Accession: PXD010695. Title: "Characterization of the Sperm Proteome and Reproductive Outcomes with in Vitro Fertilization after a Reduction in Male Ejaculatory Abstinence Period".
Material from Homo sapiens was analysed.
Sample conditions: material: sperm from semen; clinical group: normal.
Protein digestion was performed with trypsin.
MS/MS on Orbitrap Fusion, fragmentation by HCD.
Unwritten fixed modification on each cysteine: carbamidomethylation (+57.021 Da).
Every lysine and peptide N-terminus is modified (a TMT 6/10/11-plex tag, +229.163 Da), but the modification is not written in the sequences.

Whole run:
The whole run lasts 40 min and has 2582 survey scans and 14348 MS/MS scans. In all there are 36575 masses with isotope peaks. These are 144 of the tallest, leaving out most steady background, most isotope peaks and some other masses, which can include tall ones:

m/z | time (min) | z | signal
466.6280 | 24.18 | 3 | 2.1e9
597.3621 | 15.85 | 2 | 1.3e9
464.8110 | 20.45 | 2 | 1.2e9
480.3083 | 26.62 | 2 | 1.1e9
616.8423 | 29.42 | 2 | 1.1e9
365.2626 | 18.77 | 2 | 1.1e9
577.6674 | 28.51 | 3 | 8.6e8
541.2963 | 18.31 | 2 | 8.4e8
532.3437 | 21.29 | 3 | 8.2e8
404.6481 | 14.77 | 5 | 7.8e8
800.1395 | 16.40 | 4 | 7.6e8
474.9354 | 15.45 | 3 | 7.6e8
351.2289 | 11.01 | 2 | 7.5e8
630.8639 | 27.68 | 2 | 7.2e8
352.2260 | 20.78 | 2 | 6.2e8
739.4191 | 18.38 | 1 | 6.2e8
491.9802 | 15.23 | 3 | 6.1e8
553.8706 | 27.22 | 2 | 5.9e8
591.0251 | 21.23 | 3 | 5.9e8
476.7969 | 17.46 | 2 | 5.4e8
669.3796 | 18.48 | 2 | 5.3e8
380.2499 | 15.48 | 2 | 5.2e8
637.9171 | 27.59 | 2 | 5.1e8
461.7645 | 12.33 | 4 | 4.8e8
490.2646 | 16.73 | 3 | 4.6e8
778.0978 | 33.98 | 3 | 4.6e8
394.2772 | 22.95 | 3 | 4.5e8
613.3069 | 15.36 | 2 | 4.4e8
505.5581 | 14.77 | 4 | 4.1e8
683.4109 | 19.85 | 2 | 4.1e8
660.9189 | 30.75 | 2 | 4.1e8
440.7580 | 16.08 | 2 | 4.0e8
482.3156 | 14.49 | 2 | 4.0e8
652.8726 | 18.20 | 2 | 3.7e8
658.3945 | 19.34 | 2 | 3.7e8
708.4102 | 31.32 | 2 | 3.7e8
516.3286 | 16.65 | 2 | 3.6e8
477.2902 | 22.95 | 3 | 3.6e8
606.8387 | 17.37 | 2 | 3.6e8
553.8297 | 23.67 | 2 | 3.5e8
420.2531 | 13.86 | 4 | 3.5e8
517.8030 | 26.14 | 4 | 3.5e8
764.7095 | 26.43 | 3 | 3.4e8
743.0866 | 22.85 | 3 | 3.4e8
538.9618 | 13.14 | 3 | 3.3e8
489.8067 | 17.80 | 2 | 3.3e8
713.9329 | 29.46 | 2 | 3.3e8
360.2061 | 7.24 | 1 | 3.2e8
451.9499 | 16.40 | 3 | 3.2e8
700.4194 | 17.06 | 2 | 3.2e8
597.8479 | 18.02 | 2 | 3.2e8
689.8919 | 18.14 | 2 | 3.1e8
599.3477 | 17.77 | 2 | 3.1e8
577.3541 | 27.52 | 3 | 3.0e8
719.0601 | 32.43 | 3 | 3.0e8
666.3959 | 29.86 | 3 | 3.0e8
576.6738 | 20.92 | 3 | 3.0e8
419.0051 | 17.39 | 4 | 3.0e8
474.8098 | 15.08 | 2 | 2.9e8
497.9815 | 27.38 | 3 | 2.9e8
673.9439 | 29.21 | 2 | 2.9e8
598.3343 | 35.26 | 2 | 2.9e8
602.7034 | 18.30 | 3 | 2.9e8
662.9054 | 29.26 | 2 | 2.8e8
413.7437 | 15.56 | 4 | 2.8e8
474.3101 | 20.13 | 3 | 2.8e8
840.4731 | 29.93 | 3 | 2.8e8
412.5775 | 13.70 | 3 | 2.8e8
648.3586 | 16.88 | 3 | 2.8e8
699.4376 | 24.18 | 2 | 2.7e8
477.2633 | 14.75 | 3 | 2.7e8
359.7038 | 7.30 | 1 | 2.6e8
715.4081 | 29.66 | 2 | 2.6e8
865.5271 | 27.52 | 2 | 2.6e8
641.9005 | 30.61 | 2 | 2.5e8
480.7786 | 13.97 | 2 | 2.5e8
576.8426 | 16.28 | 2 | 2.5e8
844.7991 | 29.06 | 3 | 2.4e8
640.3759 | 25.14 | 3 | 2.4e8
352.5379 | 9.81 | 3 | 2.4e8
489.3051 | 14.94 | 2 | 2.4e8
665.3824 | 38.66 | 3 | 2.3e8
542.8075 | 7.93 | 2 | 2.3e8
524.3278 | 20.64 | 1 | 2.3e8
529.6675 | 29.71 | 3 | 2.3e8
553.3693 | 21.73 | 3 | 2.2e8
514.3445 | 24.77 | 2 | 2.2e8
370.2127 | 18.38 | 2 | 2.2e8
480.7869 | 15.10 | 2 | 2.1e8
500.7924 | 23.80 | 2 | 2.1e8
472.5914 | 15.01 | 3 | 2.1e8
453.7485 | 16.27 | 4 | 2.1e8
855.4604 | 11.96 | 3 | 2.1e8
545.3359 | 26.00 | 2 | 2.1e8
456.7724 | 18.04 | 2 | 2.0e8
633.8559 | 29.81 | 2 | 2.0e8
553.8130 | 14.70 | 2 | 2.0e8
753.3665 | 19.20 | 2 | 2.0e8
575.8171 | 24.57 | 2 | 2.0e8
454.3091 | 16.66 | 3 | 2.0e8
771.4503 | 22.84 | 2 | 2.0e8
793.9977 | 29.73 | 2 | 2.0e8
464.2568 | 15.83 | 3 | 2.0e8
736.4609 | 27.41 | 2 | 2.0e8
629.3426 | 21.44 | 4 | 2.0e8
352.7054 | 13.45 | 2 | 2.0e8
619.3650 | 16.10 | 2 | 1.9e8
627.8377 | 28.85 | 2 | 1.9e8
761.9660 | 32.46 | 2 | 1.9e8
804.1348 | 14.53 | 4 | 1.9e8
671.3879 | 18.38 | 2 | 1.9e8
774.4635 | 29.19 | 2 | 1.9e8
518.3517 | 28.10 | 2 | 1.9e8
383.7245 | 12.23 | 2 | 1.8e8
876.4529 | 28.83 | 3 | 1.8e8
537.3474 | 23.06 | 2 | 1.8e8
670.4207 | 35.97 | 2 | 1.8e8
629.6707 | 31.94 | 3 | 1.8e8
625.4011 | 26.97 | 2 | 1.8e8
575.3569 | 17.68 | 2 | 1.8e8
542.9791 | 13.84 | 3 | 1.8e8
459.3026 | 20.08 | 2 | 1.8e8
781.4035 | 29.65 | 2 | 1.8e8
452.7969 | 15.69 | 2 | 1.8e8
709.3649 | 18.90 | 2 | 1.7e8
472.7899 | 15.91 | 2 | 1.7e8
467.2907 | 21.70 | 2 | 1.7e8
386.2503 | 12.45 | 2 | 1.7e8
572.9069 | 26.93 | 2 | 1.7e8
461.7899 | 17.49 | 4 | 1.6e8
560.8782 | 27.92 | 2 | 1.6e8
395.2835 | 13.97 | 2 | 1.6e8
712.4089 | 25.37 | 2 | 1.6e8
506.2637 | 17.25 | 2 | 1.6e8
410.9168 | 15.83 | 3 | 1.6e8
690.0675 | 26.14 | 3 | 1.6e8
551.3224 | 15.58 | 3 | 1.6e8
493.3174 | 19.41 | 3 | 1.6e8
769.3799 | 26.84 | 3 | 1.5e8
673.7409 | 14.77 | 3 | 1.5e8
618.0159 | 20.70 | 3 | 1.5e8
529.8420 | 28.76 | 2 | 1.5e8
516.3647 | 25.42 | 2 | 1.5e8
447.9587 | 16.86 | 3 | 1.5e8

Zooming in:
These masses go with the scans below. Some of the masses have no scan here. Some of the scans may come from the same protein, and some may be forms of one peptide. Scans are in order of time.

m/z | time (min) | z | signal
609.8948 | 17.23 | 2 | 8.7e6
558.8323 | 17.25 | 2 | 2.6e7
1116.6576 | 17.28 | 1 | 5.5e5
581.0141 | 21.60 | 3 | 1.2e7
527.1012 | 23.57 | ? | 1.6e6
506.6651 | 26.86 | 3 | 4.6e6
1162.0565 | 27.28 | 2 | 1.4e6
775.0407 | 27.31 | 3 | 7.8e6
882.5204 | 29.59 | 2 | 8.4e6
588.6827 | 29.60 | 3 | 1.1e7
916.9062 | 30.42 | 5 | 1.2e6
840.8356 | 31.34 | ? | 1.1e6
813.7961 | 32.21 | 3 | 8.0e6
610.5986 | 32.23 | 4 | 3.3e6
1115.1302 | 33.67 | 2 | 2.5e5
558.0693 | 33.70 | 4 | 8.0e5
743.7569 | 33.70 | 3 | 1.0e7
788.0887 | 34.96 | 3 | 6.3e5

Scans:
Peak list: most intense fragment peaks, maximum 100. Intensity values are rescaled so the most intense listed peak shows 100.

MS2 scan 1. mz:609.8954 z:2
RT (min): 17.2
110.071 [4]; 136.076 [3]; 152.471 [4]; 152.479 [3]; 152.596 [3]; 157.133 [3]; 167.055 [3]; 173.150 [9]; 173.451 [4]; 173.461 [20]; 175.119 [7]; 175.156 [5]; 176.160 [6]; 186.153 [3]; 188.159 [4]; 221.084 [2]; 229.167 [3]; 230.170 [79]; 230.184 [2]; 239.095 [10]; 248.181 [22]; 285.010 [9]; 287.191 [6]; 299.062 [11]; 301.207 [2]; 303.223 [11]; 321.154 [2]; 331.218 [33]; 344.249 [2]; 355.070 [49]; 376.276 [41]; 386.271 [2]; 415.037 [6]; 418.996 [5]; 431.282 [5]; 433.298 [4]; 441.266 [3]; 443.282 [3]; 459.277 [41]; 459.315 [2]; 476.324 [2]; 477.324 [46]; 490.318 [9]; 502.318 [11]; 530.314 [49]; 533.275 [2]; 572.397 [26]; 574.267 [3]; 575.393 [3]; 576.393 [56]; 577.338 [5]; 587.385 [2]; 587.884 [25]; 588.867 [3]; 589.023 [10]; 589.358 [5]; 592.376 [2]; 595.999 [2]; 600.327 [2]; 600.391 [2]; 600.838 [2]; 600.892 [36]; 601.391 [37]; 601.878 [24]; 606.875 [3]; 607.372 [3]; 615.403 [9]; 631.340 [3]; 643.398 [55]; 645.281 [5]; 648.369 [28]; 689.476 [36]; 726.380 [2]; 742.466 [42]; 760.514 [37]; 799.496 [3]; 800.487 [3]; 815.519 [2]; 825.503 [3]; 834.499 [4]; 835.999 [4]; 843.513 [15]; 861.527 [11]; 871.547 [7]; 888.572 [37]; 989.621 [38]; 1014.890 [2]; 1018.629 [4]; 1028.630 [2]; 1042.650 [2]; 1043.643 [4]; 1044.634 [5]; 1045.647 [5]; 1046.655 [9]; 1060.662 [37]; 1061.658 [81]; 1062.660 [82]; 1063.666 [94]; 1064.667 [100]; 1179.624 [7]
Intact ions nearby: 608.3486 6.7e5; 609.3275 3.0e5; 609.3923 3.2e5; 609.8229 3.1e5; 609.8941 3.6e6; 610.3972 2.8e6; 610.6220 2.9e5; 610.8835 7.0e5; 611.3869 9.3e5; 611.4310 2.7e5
Fragment assignments: 376.276 y1 +K, 477.324 y2 +T, 576.393 y3 +V, 689.476 y4 +I, 760.514 y5 +A, 888.572 y6 +Q, 331.218 b1 +T, 459.277 b2 +Q, 530.314 b3 +A, 643.398 b4 +I, 742.466 b5 +V, 843.513 b6 +T, 459.315 y2-H2O, 871.547 y6-NH3, 441.266 b2-H2O, 825.503 b6-H2O, 303.223 a1, 431.282 a2, 502.318 a3, 615.403 a4, 815.519 a6, 600.892 precursor-H2O²⁺, 230.170 whole tag, 601.391 precursor-H2O²⁺+i
Peptide call: TQAIVTK
Match confidence: 0.99
Close rivals: none in contention
From: Testis-specific expressed protein 55 (TEX55, Q96M34)

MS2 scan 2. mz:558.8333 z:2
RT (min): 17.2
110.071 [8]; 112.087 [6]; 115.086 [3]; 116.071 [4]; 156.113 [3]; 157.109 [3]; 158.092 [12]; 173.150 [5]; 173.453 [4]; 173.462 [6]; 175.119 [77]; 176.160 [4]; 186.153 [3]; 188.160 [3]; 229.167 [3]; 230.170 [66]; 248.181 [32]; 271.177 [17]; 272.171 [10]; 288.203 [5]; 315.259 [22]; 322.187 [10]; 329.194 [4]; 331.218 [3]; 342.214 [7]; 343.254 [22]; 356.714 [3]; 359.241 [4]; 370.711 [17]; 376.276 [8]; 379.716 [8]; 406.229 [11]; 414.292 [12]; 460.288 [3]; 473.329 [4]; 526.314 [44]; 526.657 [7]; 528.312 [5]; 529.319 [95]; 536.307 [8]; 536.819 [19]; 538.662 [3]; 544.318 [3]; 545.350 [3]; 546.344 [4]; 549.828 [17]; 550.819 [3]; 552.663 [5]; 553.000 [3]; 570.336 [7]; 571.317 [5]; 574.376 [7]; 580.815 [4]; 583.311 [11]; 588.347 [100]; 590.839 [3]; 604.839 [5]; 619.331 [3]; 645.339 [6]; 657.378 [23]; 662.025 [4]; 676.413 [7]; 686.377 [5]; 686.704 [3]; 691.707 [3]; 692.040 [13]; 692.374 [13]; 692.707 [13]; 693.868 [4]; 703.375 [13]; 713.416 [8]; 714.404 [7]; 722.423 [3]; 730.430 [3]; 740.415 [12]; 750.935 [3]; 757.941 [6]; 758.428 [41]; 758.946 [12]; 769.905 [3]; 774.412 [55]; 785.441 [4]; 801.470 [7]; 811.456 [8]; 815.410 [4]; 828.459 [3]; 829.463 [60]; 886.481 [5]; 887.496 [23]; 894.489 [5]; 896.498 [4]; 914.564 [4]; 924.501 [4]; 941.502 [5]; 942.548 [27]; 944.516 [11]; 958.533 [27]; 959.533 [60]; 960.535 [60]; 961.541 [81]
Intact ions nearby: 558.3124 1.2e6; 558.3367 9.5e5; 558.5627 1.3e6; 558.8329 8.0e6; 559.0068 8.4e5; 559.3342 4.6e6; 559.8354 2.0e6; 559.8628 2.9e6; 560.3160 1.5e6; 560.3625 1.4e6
Fragment assignments: 175.119 y1 +R, 288.203 y2 +L, 359.241 y3 +A, 460.288 y4 +T, 588.347 y5 +Q, 703.375 y6 +D, 774.412 y7 +A, 343.254 b1 +I, 414.292 b2 +A, 529.319 b3 +D, 657.378 b4 +Q, 758.428 b5 +T, 829.463 b6 +A, 942.548 b7 +L, 157.109 y1-H2O, 158.092 y1-NH3, 271.177 y2-NH3, 342.214 y3-NH3, 570.336 y5-H2O, 571.317 y5-NH3, 740.415 b5-H2O, 811.456 b6-H2O, 315.259 a1, 730.430 a5, 801.470 a6, 549.828 precursor-H2O²⁺, 112.087 immonium R-NH3, 230.170 whole tag
Peptide call: IADQTALR
Match confidence: 0.99
Close rivals: none in contention
From: Testis-specific expressed protein 55 (TEX55, Q96M34)

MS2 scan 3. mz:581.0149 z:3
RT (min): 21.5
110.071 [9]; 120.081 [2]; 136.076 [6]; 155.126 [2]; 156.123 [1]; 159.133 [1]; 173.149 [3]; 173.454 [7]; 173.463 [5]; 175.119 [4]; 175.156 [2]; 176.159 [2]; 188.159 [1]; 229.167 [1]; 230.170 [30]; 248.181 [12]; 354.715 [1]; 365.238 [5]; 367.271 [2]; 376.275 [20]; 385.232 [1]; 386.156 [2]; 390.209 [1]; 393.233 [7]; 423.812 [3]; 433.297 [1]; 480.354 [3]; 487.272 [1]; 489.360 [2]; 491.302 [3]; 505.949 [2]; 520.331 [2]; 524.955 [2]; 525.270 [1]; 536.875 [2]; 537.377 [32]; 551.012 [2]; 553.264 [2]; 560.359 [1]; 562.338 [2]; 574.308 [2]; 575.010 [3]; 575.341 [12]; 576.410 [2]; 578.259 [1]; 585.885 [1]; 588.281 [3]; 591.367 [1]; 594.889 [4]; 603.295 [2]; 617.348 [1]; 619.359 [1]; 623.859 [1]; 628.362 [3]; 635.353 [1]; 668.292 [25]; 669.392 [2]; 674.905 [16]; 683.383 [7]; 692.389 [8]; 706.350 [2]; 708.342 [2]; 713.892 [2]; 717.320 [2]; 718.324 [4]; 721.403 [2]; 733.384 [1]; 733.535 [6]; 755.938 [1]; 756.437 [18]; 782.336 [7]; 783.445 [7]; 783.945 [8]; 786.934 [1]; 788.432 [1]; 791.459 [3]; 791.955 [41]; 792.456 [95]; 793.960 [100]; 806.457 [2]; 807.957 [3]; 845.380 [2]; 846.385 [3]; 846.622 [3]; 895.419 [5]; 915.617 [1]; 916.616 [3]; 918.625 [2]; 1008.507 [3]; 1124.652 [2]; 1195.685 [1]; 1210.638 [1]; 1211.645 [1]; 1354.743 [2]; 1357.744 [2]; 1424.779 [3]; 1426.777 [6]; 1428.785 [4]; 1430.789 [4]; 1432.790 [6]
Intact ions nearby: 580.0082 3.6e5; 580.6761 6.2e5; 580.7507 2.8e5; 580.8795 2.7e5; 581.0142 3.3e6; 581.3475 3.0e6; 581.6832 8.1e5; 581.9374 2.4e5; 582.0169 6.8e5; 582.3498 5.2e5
Fragment assignments: 376.275 y1 +K, 733.535 y2 +K, 367.271 y2²⁺, 846.622 y3 +L, 423.812 y3²⁺, 480.354 y4²⁺ +L, 537.377 y5²⁺ +N, 594.889 y6²⁺ +D, 674.905 y7²⁺ +C, 393.233 b1 +Y, 553.264 b2 +C, 668.292 b3 +D, 782.336 b4 +N, 895.419 b5 +L, 1008.507 b6 +L, 683.383 b7²⁺ +K, 585.885 y6-H2O²⁺, 365.238 a1, 525.270 a2, 575.010 precursor-H2O³⁺, 575.341 precursor-NH3³⁺, 136.076 immonium Y, 230.170 whole tag
Peptide call: YCDNLLKK
Match confidence: 0.99
Close rivals: none in contention
From: Cullin-2 (CUL2, Q13617)

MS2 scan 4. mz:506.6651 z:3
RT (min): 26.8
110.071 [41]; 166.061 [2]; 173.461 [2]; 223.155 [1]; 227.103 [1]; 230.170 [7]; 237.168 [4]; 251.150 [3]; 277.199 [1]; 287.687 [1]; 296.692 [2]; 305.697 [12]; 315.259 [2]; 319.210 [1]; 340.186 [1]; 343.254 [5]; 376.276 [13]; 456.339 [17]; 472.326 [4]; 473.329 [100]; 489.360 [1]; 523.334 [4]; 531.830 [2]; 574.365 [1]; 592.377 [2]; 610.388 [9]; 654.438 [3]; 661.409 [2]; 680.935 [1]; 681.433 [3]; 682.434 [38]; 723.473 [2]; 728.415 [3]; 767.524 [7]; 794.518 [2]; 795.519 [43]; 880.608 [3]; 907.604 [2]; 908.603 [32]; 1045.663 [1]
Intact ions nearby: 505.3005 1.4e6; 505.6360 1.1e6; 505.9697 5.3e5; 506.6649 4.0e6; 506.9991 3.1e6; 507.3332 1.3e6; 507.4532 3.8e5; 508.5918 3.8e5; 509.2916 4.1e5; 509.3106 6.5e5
Fragment assignments: 376.276 y1 +K, 473.329 y2 +P, 237.168 y2²⁺, 610.388 y3 +H, 305.697 y3²⁺, 723.473 y4 +I, 531.830 y7²⁺ +PEI, 343.254 b1 +I, 456.339 b2 +L, 682.434 b4 +PE, 795.519 b5 +I, 908.603 b6 +I, 1045.663 b7 +H, 523.334 b7²⁺, 592.377 y3-H2O, 315.259 a1, 654.438 a4, 767.524 a5, 880.608 a6, 223.155 internal IH-CO, 227.103 internal PE, 251.150 internal IH, 340.186 internal LPE, 110.071 immonium H, 230.170 whole tag
Peptide call: ILPEIIHPK
Match confidence: 0.99
Close rivals: none in contention
From: Maestro heat-like repeat-containing protein family member 2B (MROH2B, Q7Z745)

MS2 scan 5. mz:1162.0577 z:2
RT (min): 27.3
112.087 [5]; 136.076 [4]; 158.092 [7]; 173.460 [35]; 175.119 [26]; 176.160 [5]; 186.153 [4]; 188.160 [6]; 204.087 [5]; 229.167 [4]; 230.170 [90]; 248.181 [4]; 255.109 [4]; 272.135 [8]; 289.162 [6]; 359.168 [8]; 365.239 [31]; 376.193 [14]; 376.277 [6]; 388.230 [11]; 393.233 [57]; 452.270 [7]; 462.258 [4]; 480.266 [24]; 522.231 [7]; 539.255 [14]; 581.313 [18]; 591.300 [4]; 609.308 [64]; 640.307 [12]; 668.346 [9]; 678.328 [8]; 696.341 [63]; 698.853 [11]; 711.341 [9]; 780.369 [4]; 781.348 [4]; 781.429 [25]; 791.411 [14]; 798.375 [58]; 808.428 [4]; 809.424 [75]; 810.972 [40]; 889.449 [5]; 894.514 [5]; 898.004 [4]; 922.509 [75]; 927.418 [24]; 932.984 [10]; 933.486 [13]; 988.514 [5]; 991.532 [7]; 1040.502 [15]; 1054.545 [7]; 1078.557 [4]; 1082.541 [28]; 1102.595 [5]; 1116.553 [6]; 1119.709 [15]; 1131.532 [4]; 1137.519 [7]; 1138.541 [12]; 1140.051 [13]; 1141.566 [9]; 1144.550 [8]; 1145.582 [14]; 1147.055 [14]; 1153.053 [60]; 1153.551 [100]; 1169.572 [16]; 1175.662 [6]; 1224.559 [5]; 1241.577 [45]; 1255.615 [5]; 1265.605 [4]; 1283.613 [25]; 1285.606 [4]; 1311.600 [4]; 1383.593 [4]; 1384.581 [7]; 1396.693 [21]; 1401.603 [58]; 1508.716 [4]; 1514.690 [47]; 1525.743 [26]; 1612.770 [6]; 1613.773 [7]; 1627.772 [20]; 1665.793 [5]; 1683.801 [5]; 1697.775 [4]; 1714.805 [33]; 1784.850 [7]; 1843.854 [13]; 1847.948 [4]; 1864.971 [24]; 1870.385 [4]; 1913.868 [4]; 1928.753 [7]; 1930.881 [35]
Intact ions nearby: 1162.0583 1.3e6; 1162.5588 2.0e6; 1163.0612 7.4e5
Fragment assignments: 175.119 y1 +R, 289.162 y2 +N, 376.193 y3 +S, 539.255 y4 +Y, 640.307 y5 +T, 711.341 y6 +A, 798.375 y7 +S, 927.418 y8 +E, 1040.502 y9 +L, 1241.577 y11 +SN, 1401.603 y12 +C, 1514.690 y13 +L, 1627.772 y14 +L, 1714.805 y15 +S, 1843.854 y16 +E, 1930.881 y17 +S, 393.233 b1 +Y, 480.266 b2 +S, 609.308 b3 +E, 696.341 b4 +S, 809.424 b5 +L, 922.509 b6 +L, 1082.541 b7 +C, 1169.572 b8 +S, 1283.613 b9 +N, 1396.693 b10 +L, 1525.743 b11 +E, 1612.770 b12 +S, 1683.801 b13 +A, 1784.850 b14 +T, 158.092 y1-NH3, 272.135 y2-NH3, 359.168 y3-NH3, 522.231 y4-NH3, 780.369 y7-H2O, 781.348 y7-NH3, 1137.519 y10-NH3, 1224.559 y11-NH3, 1383.593 y12-H2O, 1384.581 y12-NH3, 1697.775 y15-NH3, 1913.868 y17-NH3, 462.258 b2-H2O, 591.300 b3-H2O, 678.328 b4-H2O, 791.411 b5-H2O, 1265.605 b9-H2O, 1508.716 b11-NH3, 1665.793 b13-H2O, 365.239 a1, 452.270 a2, 581.313 a3, 668.346 a4, 781.429 a5, 894.514 a6, 1054.545 a7, 1255.615 a9, 1153.053 precursor-H2O²⁺, 1153.551 precursor-NH3²⁺, 112.087 immonium R-NH3, 136.076 immonium Y, 230.170 whole tag, 1613.773 b12+i
Peptide call: YSESLLCSNLESATYSNR
Match confidence: 0.99
Close rivals: none in contention
From: Mitochondrial import receptor subunit TOM34 (TOMM34, Q15785)

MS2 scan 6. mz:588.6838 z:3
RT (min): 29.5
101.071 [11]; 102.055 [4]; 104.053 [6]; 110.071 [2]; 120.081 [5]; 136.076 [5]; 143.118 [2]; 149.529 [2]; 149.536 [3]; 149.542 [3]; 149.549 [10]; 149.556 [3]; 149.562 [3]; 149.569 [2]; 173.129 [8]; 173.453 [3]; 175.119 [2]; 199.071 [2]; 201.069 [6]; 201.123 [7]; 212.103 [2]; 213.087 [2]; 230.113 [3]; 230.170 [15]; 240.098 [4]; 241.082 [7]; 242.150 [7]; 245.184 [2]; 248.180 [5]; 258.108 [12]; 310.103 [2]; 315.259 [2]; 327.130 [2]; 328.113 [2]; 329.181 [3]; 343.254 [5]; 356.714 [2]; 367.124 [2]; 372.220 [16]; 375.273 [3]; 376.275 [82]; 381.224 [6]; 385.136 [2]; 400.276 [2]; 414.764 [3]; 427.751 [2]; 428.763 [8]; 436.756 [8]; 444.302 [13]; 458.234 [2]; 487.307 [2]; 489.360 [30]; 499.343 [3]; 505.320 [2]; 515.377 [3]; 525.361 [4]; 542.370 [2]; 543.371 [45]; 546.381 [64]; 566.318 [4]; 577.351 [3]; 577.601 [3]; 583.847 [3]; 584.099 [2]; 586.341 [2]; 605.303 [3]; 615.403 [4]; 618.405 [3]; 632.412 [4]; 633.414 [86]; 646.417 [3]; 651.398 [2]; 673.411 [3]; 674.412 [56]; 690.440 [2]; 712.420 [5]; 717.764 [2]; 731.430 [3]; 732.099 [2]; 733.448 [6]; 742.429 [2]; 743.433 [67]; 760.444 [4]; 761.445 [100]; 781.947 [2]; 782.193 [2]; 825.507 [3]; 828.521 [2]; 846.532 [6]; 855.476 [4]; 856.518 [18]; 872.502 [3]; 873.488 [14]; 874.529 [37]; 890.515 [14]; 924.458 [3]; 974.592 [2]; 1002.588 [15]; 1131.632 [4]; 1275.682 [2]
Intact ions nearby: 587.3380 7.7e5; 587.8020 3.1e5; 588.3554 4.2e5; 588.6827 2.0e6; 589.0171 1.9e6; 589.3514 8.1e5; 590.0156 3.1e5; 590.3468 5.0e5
Fragment assignments: 376.275 y1 +K, 489.360 y2 +L, 245.184 y2²⁺, 546.381 y3 +G, 633.414 y4 +S, 890.515 y6 +QE, 343.254 b1 +L, 444.302 b2 +T, 543.371 b3 +V, 674.412 b4 +M, 761.445 b5 +S, 874.529 b6 +L, 1002.588 b7 +Q, 1131.632 b8 +E, 1275.682 b10 +SG, 615.403 y4-H2O, 872.502 y6-H2O, 873.488 y6-NH3, 436.756 y6-H2O²⁺, 525.361 b3-H2O, 743.433 b5-H2O, 856.518 b6-H2O, 315.259 a1, 515.377 a3, 646.417 a4, 733.448 a5, 846.532 a6, 974.592 a7, 173.129 internal TV-CO, 201.123 internal TV, 230.113 internal QE-CO, 240.098 internal QE-H2O, 242.150 internal LQ, 258.108 internal QE, 329.181 internal SLQ, 101.071 immonium Q, 102.055 immonium E, 104.053 immonium M, 230.170 whole tag
Peptide call: LTVMSLQESGLK
Match confidence: 0.99
Close rivals: none in contention
From: Filamin-B (FLNB, O75369)

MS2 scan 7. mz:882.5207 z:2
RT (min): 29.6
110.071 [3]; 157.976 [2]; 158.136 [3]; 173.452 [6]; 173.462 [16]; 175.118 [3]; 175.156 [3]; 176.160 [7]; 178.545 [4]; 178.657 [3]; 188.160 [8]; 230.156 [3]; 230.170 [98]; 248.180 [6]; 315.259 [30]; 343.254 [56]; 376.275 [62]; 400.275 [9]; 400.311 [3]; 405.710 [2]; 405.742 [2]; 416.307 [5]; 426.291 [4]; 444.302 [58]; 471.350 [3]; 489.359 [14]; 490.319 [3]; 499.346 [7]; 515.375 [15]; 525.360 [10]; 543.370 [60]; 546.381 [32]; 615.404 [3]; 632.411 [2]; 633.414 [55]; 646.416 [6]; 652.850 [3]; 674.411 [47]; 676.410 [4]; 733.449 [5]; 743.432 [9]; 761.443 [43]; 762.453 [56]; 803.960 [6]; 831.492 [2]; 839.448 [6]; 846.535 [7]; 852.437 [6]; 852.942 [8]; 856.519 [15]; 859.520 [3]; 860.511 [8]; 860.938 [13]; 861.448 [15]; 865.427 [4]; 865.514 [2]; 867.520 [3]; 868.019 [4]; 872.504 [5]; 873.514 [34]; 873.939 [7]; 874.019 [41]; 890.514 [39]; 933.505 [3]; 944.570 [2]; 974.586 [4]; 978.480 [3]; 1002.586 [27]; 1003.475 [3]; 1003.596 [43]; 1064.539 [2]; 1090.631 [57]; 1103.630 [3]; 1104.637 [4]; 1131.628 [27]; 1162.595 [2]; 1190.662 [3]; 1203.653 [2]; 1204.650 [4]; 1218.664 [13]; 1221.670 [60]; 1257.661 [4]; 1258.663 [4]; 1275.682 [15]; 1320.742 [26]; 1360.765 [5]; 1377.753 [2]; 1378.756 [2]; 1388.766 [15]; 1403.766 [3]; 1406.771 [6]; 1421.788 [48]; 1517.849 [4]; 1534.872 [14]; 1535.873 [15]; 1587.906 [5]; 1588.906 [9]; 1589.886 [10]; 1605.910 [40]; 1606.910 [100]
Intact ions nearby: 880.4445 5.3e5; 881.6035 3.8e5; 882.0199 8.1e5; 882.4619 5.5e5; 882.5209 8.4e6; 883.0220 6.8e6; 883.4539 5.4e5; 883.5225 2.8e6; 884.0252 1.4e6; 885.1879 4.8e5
The same neutral mass as scan 6, at another charge and at about the same time. Recurring here: scan 6's b7, b8, b10, y1, y2, y3, y4 and y6.
Fragment assignments: 376.275 y1 +K, 489.359 y2 +L, 546.381 y3 +G, 633.414 y4 +S, 762.453 y5 +E, 890.514 y6 +Q, 1003.596 y7 +L, 1090.631 y8 +S, 1221.670 y9 +M, 1320.742 y10 +V, 1421.788 y11 +T, 343.254 b1 +L, 444.302 b2 +T, 543.370 b3 +V, 674.411 b4 +M, 761.443 b5 +S, 1002.586 b7 +LQ, 1131.628 b8 +E, 1218.664 b9 +S, 1275.682 b10 +G, 1388.766 b11 +L, 471.350 y2-H2O, 615.404 y4-H2O, 872.504 y6-H2O, 1203.653 y9-H2O, 1204.650 y9-NH3, 1403.766 y11-H2O, 426.291 b2-H2O, 525.360 b3-H2O, 743.432 b5-H2O, 856.519 b6-H2O, 1257.661 b10-H2O, 1258.663 b10-NH3, 315.259 a1, 416.307 a2, 515.375 a3, 646.416 a4, 733.449 a5, 974.586 a7, 1103.630 a8, 1190.662 a9, 1360.765 a11, 873.514 precursor-H2O²⁺, 230.170 whole tag, 874.019 precursor-H2O²⁺+i, 1104.637 a8+i
Peptide call: LTVMSLQESGLK
Match confidence: 0.99
Close rivals: none in contention
From: Filamin-B (FLNB, O75369)

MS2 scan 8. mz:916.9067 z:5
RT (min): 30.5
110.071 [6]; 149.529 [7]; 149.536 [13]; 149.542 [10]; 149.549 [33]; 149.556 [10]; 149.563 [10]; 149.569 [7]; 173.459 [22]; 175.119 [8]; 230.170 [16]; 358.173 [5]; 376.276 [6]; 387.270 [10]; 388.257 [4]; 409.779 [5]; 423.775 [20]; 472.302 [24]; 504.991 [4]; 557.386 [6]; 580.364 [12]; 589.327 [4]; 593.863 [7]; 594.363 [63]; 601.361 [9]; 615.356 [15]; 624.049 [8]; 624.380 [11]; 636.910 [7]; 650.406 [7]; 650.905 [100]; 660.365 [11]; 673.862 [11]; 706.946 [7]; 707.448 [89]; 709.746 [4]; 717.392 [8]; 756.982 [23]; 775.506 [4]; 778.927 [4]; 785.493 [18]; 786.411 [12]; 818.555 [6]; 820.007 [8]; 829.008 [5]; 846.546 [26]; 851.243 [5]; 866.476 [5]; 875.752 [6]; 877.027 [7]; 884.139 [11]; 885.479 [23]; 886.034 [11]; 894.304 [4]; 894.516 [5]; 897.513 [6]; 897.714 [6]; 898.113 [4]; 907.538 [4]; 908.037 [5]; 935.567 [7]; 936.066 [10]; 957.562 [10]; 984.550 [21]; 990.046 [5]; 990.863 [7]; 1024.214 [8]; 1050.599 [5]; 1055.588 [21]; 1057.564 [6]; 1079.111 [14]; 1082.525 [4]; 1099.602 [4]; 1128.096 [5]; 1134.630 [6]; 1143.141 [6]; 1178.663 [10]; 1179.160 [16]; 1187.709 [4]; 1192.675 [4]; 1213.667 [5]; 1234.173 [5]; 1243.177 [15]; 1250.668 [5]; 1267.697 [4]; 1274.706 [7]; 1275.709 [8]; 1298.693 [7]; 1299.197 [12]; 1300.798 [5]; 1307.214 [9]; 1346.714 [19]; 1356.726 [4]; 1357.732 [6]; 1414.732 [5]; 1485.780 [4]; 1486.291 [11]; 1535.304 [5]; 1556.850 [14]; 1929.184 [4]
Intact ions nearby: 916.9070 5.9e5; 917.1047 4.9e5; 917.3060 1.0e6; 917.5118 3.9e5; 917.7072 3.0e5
Fragment assignments: 175.119 y1 +R, 387.270 y3 +VL, 589.327 y5 +SD, 717.392 y6 +Q, 1082.525 y9 +VVS(+79.97), 1128.096 y18²⁺, 775.506 b3 +KTS, 388.257 b3²⁺, 846.546 b4 +A, 423.775 b4²⁺, 472.302 b5²⁺ +P, 1187.709 b7 +PF, 594.363 b7²⁺, 1300.798 b8 +I, 650.905 b8²⁺, 707.448 b9²⁺ +L, 756.982 b10²⁺ +V, 785.493 b11²⁺ +G, 829.008 b12²⁺ +S, 886.034 b13²⁺ +N, 935.567 b14²⁺ +V, 786.411 y7-H3PO4, 885.479 y8-H3PO4, 984.550 y9-H3PO4, 1055.588 y10-H3PO4, 1346.714 y13-H3PO4, 673.862 y13-H3PO4²⁺, 1556.850 y15-H3PO4, 778.927 y15-H3PO4²⁺, 957.562 y16-H3PO4²⁺, 1050.599 y17-H3PO4²⁺, 1079.111 y18-H3PO4²⁺, 1143.141 y19-H3PO4²⁺, 1178.663 y20-H3PO4²⁺, 1243.177 y21-H3PO4²⁺, 1307.214 y22-H3PO4²⁺, 1485.780 y26-H3PO4²⁺, 820.007 b12-H2O²⁺, 877.027 b13-H2O²⁺, 818.555 a4, 358.173 internal VGSN, 110.071 immonium H, 230.170 whole tag, 936.066 b14²⁺+i, 1179.160 y20-H3PO4²⁺+i, 1486.291 y26-H3PO4²⁺+i
Peptide call: KTSAPPFILVGSNVQEAQGWKPLPGHAVVS(+79.97)QSDVLR
Match confidence: 0.98
Close rivals: none in contention
From: Isoform 3 of Calcium-binding tyrosine phosphorylation-regulated protein (CABYR, O75952-3)

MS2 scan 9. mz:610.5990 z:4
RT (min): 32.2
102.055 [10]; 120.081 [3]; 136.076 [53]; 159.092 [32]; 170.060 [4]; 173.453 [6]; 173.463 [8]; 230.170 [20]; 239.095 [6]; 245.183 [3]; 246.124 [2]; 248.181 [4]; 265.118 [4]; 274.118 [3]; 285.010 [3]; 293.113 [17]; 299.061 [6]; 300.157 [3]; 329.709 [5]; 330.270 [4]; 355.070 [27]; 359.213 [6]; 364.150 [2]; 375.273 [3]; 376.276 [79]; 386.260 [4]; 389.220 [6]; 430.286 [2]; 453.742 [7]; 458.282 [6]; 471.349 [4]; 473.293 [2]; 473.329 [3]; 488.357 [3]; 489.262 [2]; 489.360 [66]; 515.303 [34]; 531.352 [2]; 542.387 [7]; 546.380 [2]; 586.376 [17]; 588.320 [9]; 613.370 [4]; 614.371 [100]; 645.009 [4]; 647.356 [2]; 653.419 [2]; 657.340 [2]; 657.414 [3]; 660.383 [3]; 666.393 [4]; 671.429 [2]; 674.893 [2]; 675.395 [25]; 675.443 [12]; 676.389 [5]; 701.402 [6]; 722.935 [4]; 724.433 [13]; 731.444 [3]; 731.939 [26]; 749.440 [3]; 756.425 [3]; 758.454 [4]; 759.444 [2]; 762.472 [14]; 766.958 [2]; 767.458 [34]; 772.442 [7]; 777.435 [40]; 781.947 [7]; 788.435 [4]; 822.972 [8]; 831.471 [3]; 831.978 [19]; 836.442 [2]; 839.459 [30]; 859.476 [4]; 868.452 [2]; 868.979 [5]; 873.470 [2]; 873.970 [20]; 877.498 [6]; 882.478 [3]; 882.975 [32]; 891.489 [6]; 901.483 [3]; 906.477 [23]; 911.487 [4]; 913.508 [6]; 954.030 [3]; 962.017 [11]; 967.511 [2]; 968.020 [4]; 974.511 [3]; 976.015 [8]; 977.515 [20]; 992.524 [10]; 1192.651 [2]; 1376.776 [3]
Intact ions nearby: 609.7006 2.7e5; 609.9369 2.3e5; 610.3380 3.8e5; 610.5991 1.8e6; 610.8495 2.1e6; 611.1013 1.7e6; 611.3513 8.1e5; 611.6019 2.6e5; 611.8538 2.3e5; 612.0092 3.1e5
Fragment assignments: 376.276 y1 +K, 489.360 y2 +L, 245.183 y2²⁺, 675.443 y3 +W, 762.472 y4 +S, 877.498 y5 +D, 992.524 y6 +D, 675.395 y7²⁺ +K, 731.939 y8²⁺ +L, 767.458 y9²⁺ +A, 831.978 y10²⁺ +E, 913.508 y11²⁺ +Y, 359.213 b1 +E, 458.282 b2 +V, 515.303 b3 +G, 614.371 b4 +V, 777.435 b5 +Y, 906.477 b6 +E, 977.515 b7 +A, 724.433 b9²⁺ +LK, 781.947 b10²⁺ +D, 839.459 b11²⁺ +D, 882.975 b12²⁺ +S, 976.015 b13²⁺ +W, 471.349 y2-H2O, 329.709 y3-NH3²⁺, 974.511 y6-H2O, 666.393 y7-H2O²⁺, 722.935 y8-H2O²⁺, 758.454 y9-H2O²⁺, 822.972 y10-H2O²⁺, 954.030 y12-H2O²⁺, 873.970 b12-H2O²⁺, 967.511 b13-NH3²⁺, 430.286 a2, 586.376 a4, 749.440 a5, 246.124 internal SW-CO, 265.118 internal YE-CO, 274.118 internal SW, 293.113 internal YE, 364.150 internal YEA, 473.293 internal KD, 542.387 internal ALK, 588.320 internal KDD, 657.414 internal ALKD, 671.429 internal EALK, 701.402 internal LKDD, 102.055 immonium E, 136.076 immonium Y, 159.092 immonium W, 230.170 whole tag, 968.020 b13-NH3²⁺+i
Peptide call: EVGVYEALKDDSWLK
Match confidence: 0.99
Close rivals: none in contention
From: Malate dehydrogenase, cytoplasmic (MDH1, P40925)

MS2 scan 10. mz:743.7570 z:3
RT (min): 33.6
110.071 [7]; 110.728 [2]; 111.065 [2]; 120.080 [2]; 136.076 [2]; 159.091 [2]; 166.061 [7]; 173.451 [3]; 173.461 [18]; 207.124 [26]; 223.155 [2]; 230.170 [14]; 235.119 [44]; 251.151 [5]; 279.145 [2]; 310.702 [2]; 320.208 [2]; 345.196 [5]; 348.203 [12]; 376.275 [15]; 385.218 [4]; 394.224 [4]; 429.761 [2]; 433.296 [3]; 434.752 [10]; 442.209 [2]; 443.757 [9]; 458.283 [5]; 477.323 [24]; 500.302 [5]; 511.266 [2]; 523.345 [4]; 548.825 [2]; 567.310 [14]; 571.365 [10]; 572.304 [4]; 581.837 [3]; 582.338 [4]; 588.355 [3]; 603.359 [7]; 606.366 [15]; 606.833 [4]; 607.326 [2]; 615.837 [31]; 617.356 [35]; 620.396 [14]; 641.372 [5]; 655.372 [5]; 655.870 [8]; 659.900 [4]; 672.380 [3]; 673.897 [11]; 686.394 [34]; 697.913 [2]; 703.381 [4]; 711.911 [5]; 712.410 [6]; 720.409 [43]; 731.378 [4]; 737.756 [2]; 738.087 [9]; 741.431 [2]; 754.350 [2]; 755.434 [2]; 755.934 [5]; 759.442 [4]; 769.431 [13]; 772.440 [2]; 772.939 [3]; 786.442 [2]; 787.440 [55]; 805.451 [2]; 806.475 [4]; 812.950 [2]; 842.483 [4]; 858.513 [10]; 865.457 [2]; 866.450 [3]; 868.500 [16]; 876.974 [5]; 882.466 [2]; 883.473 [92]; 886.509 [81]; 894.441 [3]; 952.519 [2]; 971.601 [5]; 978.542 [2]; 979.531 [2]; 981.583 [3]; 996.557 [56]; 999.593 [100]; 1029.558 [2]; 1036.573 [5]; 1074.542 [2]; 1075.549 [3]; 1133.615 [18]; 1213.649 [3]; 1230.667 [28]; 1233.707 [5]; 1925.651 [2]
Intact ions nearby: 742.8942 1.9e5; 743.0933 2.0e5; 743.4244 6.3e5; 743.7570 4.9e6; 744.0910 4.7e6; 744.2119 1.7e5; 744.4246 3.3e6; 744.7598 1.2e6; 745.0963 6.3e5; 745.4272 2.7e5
Fragment assignments: 376.275 y1 +K, 477.323 y2 +T, 606.366 y3 +E, 720.409 y4 +N, 883.473 y5 +Y, 996.557 y6 +L, 1133.615 y7 +H, 567.310 y7²⁺, 1230.667 y8 +P, 615.837 y8²⁺, 672.380 y9²⁺ +L, 772.440 y11²⁺ +TV, 345.196 b1 +D, 458.283 b2 +L, 571.365 b3 +L, 686.394 b4 +D, 787.440 b5 +T, 886.509 b6 +V, 999.593 b7 +L, 1233.707 b9 +PH, 617.356 b9²⁺, 673.897 b10²⁺ +L, 755.434 b11²⁺ +Y, 876.974 b13²⁺ +NE, 588.355 y3-H2O, 703.381 y4-NH3, 865.457 y5-H2O, 866.450 y5-NH3, 978.542 y6-H2O, 979.531 y6-NH3, 1213.649 y8-NH3, 606.833 y8-H2O²⁺, 607.326 y8-NH3²⁺, 769.431 b5-H2O, 868.500 b6-H2O, 981.583 b7-H2O, 759.442 a5, 858.513 a6, 971.601 a7, 737.756 precursor-H2O³⁺, 738.087 precursor-NH3³⁺, 207.124 internal PH-CO, 223.155 internal HL-CO, 235.119 internal PH, 251.151 internal HL, 348.203 internal LPH, 511.266 internal PHLY, 754.350 internal PHLYNE, 110.071 immonium H, 136.076 immonium Y, 230.170 whole tag, 772.939 y11²⁺+i
Peptide call: DLLDTVLPHLYNETK
Match confidence: 0.99
Close rivals: none in contention
From: Cullin-associated NEDD8-dissociated protein 1 (CAND1, Q86VP6)

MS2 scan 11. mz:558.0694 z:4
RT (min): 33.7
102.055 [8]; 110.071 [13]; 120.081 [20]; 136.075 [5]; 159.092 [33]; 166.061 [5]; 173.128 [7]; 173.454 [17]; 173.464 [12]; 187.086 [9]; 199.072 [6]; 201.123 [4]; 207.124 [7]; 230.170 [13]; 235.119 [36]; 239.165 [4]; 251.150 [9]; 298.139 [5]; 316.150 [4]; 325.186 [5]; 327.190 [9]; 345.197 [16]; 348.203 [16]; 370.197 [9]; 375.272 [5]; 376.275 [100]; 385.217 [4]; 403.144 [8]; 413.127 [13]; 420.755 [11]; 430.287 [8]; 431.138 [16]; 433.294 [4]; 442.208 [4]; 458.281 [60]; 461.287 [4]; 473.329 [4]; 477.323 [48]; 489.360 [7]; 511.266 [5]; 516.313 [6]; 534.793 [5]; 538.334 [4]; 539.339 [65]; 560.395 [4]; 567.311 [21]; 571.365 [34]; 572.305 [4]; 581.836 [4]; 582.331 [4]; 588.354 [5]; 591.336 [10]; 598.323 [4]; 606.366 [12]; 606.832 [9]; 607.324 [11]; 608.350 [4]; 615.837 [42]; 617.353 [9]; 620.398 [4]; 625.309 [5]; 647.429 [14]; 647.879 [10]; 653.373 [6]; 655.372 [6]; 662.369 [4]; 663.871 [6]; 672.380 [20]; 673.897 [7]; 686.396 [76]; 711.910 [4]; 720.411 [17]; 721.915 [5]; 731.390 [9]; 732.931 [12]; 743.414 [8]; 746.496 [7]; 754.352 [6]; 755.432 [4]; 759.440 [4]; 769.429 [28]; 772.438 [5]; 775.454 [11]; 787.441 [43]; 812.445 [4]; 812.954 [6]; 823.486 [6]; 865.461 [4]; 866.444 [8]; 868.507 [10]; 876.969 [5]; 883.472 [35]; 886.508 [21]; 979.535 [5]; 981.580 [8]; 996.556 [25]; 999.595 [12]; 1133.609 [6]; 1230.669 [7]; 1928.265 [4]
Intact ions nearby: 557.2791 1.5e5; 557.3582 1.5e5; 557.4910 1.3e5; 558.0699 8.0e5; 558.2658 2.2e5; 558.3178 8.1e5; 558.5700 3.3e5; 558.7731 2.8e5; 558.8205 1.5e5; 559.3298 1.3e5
Same neutral mass as scan 10, in a different charge state and at about the same time. The peaks in common include that scan's y5, y6, y7, y7²⁺, y8, y8²⁺, y9²⁺ and y11²⁺.
Fragment assignments: 376.275 y1 +K, 477.323 y2 +T, 239.165 y2²⁺, 606.366 y3 +E, 720.411 y4 +N, 883.472 y5 +Y, 996.556 y6 +L, 1133.609 y7 +H, 567.311 y7²⁺, 1230.669 y8 +P, 615.837 y8²⁺, 672.380 y9²⁺ +L, 721.915 y10²⁺ +V, 772.438 y11²⁺ +T, 591.336 y13³⁺ +LD, 345.197 b1 +D, 458.281 b2 +L, 571.365 b3 +L, 686.396 b4 +D, 787.441 b5 +T, 886.508 b6 +V, 999.595 b7 +L, 617.353 b9²⁺ +PH, 673.897 b10²⁺ +L, 755.432 b11²⁺ +Y, 812.445 b12²⁺ +N, 876.969 b13²⁺ +E, 588.354 y3-H2O, 865.461 y5-H2O, 866.444 y5-NH3, 979.535 y6-NH3, 606.832 y8-H2O²⁺, 607.324 y8-NH3²⁺, 663.871 y9-NH3²⁺, 769.429 b5-H2O, 981.580 b7-H2O, 608.350 b9-H2O²⁺, 430.287 a2, 759.440 a5, 173.128 internal TV-CO, 201.123 internal TV, 207.124 internal PH-CO, 235.119 internal PH, 251.150 internal HL, 298.139 internal DTV-H2O, 316.150 internal DTV, 348.203 internal LPH, 461.287 internal LPHL, 511.266 internal PHLY, 625.309 internal PHLYN, 754.352 internal PHLYNE, 102.055 immonium E, 110.071 immonium H, 136.075 immonium Y, 230.170 whole tag, 812.954 b12²⁺+i
Peptide call: DLLDTVLPHLYNETK
Match confidence: 0.99
Close rivals: none in contention
From: Cullin-associated NEDD8-dissociated protein 1 (CAND1, Q86VP6)

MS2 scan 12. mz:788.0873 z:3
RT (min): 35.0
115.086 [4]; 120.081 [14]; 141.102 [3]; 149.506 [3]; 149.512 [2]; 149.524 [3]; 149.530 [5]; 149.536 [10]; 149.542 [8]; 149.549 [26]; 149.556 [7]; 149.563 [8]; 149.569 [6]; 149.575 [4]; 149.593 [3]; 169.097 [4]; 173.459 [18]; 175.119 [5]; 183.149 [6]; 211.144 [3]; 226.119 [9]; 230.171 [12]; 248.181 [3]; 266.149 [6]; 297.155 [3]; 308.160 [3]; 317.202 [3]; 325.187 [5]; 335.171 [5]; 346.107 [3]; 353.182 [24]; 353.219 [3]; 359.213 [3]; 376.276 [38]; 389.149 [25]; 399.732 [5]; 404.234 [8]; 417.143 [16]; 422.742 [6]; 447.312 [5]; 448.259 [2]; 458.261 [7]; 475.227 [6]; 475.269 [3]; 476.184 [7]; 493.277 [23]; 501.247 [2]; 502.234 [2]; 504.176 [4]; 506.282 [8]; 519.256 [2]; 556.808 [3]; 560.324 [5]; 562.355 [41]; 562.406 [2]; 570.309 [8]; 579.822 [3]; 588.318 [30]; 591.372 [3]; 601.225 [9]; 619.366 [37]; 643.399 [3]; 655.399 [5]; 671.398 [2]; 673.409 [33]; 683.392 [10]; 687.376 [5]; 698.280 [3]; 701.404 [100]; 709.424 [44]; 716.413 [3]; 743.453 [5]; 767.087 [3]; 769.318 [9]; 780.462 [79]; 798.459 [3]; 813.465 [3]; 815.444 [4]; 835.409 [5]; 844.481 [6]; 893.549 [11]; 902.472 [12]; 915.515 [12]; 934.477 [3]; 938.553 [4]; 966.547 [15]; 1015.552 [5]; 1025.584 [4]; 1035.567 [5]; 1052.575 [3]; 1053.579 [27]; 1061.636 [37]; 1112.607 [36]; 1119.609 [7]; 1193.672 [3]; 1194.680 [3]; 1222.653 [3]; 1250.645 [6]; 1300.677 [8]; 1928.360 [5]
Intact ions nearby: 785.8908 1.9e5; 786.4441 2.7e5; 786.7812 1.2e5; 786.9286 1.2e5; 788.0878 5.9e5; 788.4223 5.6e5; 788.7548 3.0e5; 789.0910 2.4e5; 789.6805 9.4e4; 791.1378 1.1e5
Fragment assignments: 175.119 y1 +R, 475.227 y4 +AND, 588.318 y5 +I, 687.376 y6 +V, 815.444 y7 +Q, 902.472 y8 +S, 1015.552 y9 +L, 1112.607 y10 +P, 556.808 y10²⁺, 1300.677 y12 +GM, 359.213 b1 +E, 506.282 b2 +F, 619.366 b3 +I, 716.413 b4 +P, 844.481 b5 +Q, 915.515 b6 +A, 1119.609 b8 +FG, 1250.645 b9 +M, 591.372 a3, 1222.653 a9, 297.155 internal PQA, 501.247 internal PQAFG, 120.081 immonium F, 230.171 whole tag
Peptide call: EFIPQAFGMPLSQVIANDR
Match confidence: 0.99
Close rivals: none in contention
From: Rho GTPase-activating protein 6 (ARHGAP6, O43182)

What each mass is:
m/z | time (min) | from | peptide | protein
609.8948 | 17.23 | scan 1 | TQAIVTK | TEX55
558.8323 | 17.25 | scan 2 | IADQTALR | TEX55
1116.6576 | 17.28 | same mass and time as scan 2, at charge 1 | IADQTALR | TEX55
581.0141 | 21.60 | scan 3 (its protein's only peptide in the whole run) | YCDNLLKK | CUL2 (rests on one peptide)
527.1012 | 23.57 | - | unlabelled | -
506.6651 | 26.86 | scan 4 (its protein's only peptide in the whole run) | ILPEIIHPK | MROH2B (rests on one peptide)
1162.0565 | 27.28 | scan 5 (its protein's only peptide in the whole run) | YSESLLCSNLESATYSNR | TOMM34 (rests on one peptide)
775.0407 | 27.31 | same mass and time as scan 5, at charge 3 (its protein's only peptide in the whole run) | YSESLLCSNLESATYSNR | TOMM34 (rests on one peptide)
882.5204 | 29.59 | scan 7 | LTVMSLQESGLK | FLNB
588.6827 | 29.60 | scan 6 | LTVMSLQESGLK | FLNB
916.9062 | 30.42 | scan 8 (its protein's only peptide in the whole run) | KTSAPPFILVGSNVQEAQGWKPLPGHAVVS(+79.97)QSDVLR | CABYR (rests on one peptide)
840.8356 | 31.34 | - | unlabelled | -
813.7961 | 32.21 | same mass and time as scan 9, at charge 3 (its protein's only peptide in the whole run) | EVGVYEALKDDSWLK | MDH1 (rests on one peptide)
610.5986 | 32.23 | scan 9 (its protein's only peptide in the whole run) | EVGVYEALKDDSWLK | MDH1 (rests on one peptide)
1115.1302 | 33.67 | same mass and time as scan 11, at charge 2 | DLLDTVLPHLYNETK | CAND1
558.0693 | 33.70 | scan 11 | DLLDTVLPHLYNETK | CAND1
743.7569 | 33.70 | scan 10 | DLLDTVLPHLYNETK | CAND1
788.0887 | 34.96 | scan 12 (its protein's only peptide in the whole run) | EFIPQAFGMPLSQVIANDR | ARHGAP6 (rests on one peptide)

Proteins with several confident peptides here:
- Scans 1 and 2: 2 peptides of Testis-specific expressed protein 55 (TEX55, Q96M34). These scans cover residues 51-58 and 459-465 of its 536 residues.